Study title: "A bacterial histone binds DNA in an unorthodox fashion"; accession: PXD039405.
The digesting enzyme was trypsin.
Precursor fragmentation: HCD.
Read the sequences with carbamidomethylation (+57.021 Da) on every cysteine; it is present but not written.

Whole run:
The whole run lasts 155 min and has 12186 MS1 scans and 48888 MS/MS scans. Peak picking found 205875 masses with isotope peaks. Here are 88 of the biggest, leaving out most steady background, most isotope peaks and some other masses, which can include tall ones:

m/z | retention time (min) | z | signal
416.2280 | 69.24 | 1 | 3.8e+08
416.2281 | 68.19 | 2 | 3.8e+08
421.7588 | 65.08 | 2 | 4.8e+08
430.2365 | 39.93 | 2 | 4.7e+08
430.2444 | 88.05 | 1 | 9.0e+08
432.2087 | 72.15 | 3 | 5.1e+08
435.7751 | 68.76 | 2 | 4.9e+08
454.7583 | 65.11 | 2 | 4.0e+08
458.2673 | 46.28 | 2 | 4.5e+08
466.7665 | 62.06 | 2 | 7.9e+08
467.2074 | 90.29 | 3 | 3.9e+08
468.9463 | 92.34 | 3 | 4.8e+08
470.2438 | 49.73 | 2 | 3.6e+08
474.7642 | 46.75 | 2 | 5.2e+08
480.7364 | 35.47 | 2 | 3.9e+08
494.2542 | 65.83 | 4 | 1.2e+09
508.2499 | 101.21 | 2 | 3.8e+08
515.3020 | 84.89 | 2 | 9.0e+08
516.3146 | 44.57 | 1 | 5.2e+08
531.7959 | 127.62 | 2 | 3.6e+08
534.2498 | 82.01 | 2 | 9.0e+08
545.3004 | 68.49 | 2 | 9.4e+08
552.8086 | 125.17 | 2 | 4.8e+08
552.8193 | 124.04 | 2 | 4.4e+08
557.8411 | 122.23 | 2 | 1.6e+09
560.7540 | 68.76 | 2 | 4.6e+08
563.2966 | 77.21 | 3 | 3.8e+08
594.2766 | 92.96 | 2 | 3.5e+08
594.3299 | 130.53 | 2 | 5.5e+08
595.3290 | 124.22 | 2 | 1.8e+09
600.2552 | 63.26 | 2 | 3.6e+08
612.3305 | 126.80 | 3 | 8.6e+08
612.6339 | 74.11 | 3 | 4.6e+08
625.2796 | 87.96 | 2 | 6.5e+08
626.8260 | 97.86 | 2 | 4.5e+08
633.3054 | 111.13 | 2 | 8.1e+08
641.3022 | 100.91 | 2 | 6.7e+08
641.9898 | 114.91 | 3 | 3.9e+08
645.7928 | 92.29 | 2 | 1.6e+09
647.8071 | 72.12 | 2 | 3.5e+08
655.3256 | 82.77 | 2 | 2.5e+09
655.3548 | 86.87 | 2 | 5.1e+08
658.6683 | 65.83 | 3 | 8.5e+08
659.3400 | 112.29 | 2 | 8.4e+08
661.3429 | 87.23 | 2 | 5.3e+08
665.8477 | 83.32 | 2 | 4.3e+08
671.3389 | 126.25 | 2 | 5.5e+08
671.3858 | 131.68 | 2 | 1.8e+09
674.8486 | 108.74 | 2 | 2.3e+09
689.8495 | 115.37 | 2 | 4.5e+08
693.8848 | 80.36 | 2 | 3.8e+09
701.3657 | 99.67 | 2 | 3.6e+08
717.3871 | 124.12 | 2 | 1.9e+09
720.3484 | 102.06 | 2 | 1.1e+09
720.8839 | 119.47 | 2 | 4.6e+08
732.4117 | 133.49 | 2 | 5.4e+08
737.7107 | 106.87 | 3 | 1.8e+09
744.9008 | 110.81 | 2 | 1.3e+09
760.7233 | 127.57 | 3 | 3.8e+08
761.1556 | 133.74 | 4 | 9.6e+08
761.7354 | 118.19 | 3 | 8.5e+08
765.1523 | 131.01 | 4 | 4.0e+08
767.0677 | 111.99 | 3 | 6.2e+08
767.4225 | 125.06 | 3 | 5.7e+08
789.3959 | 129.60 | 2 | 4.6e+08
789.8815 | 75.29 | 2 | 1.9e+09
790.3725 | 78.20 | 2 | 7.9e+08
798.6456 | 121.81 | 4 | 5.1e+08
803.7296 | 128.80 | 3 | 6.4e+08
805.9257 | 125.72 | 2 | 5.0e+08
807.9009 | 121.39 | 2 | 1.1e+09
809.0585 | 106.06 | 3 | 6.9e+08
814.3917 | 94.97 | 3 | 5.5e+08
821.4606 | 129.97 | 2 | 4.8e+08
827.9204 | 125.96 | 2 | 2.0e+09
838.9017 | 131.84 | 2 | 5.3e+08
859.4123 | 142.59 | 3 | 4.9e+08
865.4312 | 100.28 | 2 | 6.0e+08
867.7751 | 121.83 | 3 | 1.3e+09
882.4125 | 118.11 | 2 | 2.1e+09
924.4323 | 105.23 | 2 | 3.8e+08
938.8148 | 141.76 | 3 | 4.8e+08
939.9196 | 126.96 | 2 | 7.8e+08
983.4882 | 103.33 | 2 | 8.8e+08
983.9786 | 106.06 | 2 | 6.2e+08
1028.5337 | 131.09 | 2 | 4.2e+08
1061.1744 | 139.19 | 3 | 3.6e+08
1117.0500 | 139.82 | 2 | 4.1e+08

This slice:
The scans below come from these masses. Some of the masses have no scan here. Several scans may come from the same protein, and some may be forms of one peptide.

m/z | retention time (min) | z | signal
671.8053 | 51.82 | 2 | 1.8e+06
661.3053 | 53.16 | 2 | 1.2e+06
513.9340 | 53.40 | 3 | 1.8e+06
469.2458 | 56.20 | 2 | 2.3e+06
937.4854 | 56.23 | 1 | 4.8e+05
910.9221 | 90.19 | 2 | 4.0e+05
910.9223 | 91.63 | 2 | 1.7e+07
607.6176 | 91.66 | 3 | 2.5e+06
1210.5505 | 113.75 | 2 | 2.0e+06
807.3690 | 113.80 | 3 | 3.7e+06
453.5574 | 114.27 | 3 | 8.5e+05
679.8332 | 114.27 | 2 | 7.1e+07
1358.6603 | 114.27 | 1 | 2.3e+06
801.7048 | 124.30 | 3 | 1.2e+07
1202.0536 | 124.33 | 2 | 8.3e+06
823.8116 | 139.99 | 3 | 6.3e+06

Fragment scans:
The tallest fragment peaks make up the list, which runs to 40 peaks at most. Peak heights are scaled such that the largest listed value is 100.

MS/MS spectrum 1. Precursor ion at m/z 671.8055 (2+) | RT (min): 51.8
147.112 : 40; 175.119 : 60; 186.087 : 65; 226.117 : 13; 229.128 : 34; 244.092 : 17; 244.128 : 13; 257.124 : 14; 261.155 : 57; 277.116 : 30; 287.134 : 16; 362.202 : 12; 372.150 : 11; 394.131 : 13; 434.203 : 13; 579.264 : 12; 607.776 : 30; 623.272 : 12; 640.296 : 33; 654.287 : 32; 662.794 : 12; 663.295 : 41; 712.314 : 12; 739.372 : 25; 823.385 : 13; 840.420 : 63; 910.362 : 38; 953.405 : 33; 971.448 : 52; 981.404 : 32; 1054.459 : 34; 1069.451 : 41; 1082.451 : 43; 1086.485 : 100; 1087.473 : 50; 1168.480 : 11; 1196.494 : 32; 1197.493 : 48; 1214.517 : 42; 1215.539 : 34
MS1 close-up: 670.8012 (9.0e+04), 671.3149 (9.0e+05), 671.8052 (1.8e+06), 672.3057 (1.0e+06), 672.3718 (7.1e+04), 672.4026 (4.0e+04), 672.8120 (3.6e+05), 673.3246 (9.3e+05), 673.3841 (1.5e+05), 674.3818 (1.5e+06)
Peptide candidates: none found

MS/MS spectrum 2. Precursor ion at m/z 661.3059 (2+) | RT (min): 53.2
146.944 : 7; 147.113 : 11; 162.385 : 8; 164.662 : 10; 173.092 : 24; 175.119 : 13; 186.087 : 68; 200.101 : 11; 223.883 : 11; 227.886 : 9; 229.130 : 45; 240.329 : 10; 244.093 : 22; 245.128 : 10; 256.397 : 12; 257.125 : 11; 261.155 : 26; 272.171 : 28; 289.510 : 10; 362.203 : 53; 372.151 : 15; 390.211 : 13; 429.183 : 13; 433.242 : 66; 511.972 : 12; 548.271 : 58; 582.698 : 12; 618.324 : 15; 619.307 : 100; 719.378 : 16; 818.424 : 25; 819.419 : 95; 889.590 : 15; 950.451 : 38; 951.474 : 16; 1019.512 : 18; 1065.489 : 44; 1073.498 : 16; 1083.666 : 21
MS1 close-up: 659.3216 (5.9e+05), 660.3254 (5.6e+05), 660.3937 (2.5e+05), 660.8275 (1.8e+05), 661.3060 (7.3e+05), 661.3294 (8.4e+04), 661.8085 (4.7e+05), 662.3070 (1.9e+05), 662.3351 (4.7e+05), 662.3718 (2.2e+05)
Peptide candidates:
* GAGADMTVAN(+0.98)ATNK	98%
From: Aconitate hydratase A (leuC, Q6MJJ3)
Annotated peaks:
mz,ion
619.31,y6
819.42,y8
186.09,b3
433.24,y4
548.27,y5
362.20,y3
229.13,a4
1065.49,y10
950.45,y9
261.16,y2
173.09,int AT
244.09,int GAD
372.15,b5
147.11,y1
257.13,b4
200.10,int AGA

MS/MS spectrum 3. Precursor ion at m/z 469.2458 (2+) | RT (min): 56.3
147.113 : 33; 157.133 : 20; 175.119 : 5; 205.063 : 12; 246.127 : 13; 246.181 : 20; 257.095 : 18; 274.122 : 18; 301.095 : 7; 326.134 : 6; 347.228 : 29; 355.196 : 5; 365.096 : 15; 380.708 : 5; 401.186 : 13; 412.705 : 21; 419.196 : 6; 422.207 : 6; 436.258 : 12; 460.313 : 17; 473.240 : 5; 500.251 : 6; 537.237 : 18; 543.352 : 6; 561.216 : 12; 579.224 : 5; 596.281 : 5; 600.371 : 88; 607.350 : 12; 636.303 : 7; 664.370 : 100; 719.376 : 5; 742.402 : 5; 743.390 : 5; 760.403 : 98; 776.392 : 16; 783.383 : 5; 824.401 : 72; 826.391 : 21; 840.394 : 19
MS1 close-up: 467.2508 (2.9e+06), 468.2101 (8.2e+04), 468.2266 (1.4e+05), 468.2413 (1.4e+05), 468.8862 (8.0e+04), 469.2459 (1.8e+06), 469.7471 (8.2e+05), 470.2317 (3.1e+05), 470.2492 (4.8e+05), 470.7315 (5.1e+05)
Peptide candidates:
* LCGM(+15.99)LTVK	99%
From: Aconitate hydratase A (leuC, Q6MJJ3)
Annotated peaks:
mz,ion
664.37,y6
760.40,y7-CH4SO
600.37,y6-CH4SO
824.40,y7
147.11,y1
347.23,y3
412.71,y7²⁺
246.18,y2
274.12,b2
460.31,y4
365.10,int CGM(+15.99)
246.13,a2
607.35,y5
205.06,int GM(+15.99)
543.35,y5-CH4SO
419.20,int GM(+15.99)LT
380.71,y7-CH4SO²⁺

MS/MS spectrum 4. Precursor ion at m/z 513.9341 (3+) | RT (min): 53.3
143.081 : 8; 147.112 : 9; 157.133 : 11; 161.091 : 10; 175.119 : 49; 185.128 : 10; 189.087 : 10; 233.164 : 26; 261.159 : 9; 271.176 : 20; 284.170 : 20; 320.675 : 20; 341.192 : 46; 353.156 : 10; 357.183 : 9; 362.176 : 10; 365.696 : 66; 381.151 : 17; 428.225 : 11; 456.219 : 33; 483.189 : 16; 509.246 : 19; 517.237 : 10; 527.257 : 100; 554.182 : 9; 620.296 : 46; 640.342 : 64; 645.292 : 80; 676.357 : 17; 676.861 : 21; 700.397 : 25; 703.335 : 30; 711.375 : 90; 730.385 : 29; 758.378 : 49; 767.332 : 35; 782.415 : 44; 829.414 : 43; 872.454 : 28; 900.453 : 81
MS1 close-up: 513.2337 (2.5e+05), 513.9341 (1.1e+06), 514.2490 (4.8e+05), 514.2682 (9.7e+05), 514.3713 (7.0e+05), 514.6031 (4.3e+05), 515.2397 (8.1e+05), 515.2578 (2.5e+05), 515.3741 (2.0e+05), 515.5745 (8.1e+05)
Peptide candidates:
* STGRDQLAAIADGHK	99%
From: Aconitate hydratase A (leuC, Q6MJJ3)
Annotated peaks:
mz,ion
527.26,y5
711.38,y7
900.45,b9
645.29,b6
640.34,y6
758.38,b7
341.19,y3
620.30,b13-NH3²⁺
782.42,y8
829.41,b8
456.22,y4
730.39,a7
872.45,a9
676.86,y13²⁺ M+1
284.17,y2
320.68,y6²⁺
509.25,y5-H2O
676.36,y13²⁺
381.15,int ADGH
157.13,int LA-CO
189.09,b2
517.24,b5
161.09,a2
185.13,int LA
147.11,y1
143.08,int AA

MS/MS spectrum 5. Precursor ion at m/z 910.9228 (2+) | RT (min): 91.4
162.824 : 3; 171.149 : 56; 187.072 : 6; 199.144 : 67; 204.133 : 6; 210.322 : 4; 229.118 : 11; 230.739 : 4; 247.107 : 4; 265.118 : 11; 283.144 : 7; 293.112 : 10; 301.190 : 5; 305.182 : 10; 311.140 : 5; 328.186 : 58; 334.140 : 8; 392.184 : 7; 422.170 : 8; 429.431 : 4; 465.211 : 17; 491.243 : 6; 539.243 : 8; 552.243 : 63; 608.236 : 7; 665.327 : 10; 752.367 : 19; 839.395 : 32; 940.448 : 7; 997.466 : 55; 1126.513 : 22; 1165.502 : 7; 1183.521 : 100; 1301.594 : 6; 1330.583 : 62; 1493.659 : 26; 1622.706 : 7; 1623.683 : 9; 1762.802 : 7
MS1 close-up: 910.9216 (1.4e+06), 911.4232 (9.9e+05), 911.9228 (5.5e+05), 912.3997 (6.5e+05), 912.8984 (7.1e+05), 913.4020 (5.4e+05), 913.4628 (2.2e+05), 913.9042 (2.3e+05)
Peptide candidates:
* VVEYFGEGTSSISCTGK	99%
From: Aconitate hydratase A (leuC, Q6MJJ3)
Annotated peaks:
mz,ion
1183.52,y12
199.14,b2
552.24,y5
1330.58,y13
328.19,b3
171.15,a2
997.47,y10
839.40,y8
1493.66,y14
1126.51,y11
752.37,y7
465.21,y4
265.12,int EY-CO
229.12,int VE
305.18,y3
293.11,int EY
665.33,y6
334.14,int FGE
392.18,int VEY
1622.71,y15
283.14,int YF-CO
1165.50,y12-H2O
940.45,y9
187.07,int GE
204.13,y2
491.24,b4
311.14,int YF

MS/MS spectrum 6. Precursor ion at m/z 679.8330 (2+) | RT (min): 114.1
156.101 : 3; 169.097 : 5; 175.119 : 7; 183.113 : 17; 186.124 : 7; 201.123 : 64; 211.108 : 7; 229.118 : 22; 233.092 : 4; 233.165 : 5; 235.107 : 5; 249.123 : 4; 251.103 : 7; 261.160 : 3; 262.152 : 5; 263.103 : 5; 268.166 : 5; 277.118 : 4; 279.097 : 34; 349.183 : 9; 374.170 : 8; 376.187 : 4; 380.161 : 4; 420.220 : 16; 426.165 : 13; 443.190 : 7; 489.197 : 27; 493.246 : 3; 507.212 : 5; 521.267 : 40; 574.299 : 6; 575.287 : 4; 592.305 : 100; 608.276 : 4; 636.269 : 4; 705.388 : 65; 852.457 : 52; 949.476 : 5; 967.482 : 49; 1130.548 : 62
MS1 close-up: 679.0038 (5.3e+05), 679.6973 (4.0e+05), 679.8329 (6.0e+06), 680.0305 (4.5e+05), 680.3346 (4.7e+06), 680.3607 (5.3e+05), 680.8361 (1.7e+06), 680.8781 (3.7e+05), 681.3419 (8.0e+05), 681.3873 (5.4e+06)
Peptide candidates:
* EVYDFLATASSR	99%
From: Aconitate hydratase A (leuC, Q6MJJ3)
Annotated peaks:
mz,ion
592.31,y6
705.39,y7
201.12,a2
1130.55,y10
852.46,y8
967.48,y9
521.27,y5
279.10,int YD
489.20,b4-H2O
229.12,b2
420.22,y4
426.17,int YDF
349.18,y3
374.17,b3-H2O
251.10,int YD-CO
175.12,y1
211.11,b2-H2O
574.30,y6-H2O
233.17,int FL-CO
263.10,int DF
507.21,b4
235.11,int DF-CO
949.48,y9-H2O
262.15,y2
376.19,int DFL
636.27,b5-H2O
261.16,int FL

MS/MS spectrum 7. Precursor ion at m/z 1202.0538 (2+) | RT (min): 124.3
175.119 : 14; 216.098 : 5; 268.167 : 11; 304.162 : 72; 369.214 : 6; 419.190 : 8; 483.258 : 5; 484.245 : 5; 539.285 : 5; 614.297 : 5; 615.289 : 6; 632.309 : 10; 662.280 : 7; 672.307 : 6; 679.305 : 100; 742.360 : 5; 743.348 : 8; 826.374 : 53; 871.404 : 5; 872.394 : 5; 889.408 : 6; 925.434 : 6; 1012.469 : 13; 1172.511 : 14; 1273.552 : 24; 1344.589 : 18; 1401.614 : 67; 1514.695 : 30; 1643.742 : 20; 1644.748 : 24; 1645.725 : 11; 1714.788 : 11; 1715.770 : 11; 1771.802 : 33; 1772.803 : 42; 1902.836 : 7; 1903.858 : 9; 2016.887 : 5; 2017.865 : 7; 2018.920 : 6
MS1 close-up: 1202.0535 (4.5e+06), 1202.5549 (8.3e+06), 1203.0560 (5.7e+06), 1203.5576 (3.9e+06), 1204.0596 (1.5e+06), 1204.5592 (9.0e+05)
Peptide candidates:
* ATITNMGAELGATCSVFPYDER	99%
From: Aconitate hydratase A (leuC, Q6MJJ3)
Annotated peaks:
mz,ion
679.31,y5
304.16,y2
1401.61,y12
826.37,y6
1772.80,y16 M+1
1771.80,y16
1514.70,y13
1644.75,y14 M+1
1273.55,y10
1643.74,y14
1344.59,y11
175.12,y1
1172.51,y9
1012.47,y8
1714.79,y15
268.17,b3-H2O
632.31,b6
743.35,b8-NH3
419.19,y3
1902.84,y17
662.28,y5-NH3
925.43,y7
615.29,b6-NH3
672.31,b7-NH3
889.41,b9
369.21,b4-H2O
2016.89,y18
483.26,b5-H2O
742.36,b8-H2O
216.10,int TN
614.30,b6-H2O
484.25,b5-NH3
871.40,b9-H2O

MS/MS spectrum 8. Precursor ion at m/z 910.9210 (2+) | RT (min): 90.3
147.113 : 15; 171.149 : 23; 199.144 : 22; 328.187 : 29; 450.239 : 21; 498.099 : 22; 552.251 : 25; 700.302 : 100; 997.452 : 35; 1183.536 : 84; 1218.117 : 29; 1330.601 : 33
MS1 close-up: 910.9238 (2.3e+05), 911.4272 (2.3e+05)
The same precursor as scan 5. The peaks in common include that scan's b2, b3, y5, y10, y12 and y13.
Peptide candidates:
* VVEYFGEGTSSISCTGK	90%
From: Aconitate hydratase A (leuC, Q6MJJ3)
Annotated peaks:
mz,ion
1183.54,y12
997.45,y10
1330.60,y13
328.19,b3
552.25,y5
171.15,a2
199.14,b2
147.11,y1

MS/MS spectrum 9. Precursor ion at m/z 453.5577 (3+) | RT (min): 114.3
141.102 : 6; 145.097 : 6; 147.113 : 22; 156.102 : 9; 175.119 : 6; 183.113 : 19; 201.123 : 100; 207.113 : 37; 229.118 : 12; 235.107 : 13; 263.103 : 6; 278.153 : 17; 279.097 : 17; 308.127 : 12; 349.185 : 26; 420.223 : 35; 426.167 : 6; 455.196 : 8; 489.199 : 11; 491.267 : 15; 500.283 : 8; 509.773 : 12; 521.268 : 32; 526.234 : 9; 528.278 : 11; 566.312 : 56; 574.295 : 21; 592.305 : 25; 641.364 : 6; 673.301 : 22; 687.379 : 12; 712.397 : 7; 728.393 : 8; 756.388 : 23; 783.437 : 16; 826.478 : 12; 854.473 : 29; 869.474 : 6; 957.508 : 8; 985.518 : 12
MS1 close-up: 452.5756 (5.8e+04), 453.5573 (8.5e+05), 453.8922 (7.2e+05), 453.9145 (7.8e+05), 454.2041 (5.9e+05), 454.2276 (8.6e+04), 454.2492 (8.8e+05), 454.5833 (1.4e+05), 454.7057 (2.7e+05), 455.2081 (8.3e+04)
The same neutral mass as scan 6, at another charge and at about the same time. The peaks in common include that scan's b2, y1, y3, y4, y5 and y6.
Peptide candidates:
* EVYDFLATASSR	99%
From: Aconitate hydratase A (leuC, Q6MJJ3)
Annotated peaks:
mz,ion
201.12,a2
420.22,y4
521.27,y5
349.19,y3
592.31,y6
574.30,y6-H2O
229.12,b2
687.38,y7-H2O
489.20,b4-H2O
426.17,int YDF
175.12,y1

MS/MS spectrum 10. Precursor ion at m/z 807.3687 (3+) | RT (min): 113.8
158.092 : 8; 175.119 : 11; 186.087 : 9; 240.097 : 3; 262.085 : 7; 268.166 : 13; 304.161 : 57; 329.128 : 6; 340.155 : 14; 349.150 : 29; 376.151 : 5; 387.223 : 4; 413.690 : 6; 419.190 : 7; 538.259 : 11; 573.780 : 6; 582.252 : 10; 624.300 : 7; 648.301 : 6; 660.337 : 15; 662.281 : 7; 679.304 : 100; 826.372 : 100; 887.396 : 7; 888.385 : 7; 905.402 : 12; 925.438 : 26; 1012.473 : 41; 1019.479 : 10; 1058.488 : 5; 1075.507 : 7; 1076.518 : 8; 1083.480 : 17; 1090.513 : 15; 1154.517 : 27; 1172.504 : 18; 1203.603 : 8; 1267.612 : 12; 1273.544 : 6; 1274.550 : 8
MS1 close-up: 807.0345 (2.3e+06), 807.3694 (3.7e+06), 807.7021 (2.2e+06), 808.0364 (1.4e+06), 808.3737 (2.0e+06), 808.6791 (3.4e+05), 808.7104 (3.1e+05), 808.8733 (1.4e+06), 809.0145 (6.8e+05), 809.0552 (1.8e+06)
Peptide candidates:
* ATITNM(+15.99)GAELGATCSVFPYDER via the M+1 peak	99%
From: Aconitate hydratase A (leuC, Q6MJJ3)
Annotated peaks:
mz,ion
826.37,y6
679.30,y5
304.16,y2
1012.47,y8
925.44,y7
1172.50,y9
340.16,y5²⁺
268.17,b3-H2O
905.40,b9
175.12,y1
582.25,y4
1076.52,b11 M+1
158.09,y1-NH3
1274.55,y10 M+1
419.19,y3
262.09,int NM(+15.99)
662.28,y5-NH3
887.40,b9-H2O
1075.51,b11
1273.54,y10
413.69,y6²⁺
648.30,b6
1058.49,b11-NH3
376.15,int PYD
387.22,b4

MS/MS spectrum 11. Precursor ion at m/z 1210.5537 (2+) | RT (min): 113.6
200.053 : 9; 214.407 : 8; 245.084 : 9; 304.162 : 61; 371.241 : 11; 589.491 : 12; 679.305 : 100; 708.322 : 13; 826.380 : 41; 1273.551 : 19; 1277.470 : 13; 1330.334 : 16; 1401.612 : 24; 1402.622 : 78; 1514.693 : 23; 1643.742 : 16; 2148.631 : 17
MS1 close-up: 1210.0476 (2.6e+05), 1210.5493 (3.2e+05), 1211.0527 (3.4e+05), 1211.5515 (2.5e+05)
Peptide candidates:
* ATITNM(+15.99)GAELGATCSVFPYDER via the M+1 peak	90%
From: Aconitate hydratase A (leuC, Q6MJJ3)
Annotated peaks:
mz,ion
679.31,y5
1402.62,y12 M+1
304.16,y2
826.38,y6
1401.61,y12
1514.69,y13
1273.55,y10
1643.74,y14

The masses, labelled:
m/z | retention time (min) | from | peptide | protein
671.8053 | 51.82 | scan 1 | unknown | -
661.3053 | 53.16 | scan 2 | GAGADMTVAN(+0.98)ATNK | leuC
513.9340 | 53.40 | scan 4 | STGRDQLAAIADGHK | leuC
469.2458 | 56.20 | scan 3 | LCGM(+15.99)LTVK | leuC
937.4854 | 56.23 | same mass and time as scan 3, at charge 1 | LCGM(+15.99)LTVK | leuC
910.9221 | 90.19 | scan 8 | VVEYFGEGTSSISCTGK | leuC
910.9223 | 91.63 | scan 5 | VVEYFGEGTSSISCTGK | leuC
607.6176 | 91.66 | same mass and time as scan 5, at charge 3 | VVEYFGEGTSSISCTGK | leuC
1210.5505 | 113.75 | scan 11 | ATITNM(+15.99)GAELGATCSVFPYDER via the M+1 peak | leuC
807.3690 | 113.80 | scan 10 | ATITNM(+15.99)GAELGATCSVFPYDER via the M+1 peak | leuC
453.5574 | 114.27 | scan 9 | EVYDFLATASSR | leuC
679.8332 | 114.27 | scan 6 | EVYDFLATASSR | leuC
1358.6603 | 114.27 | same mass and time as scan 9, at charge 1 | EVYDFLATASSR | leuC
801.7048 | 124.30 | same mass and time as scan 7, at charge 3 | ATITNMGAELGATCSVFPYDER | leuC
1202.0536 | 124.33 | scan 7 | ATITNMGAELGATCSVFPYDER | leuC
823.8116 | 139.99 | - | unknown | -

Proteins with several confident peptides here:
- Scans 2, 3, 4, 5, 6, 7, 8, 9, 10 and 11: 6 peptides of Aconitate hydratase A (leuC, Q6MJJ3). These scans cover residues 106-131, 222-229, 235-273 and 280-294 of its 752 residues.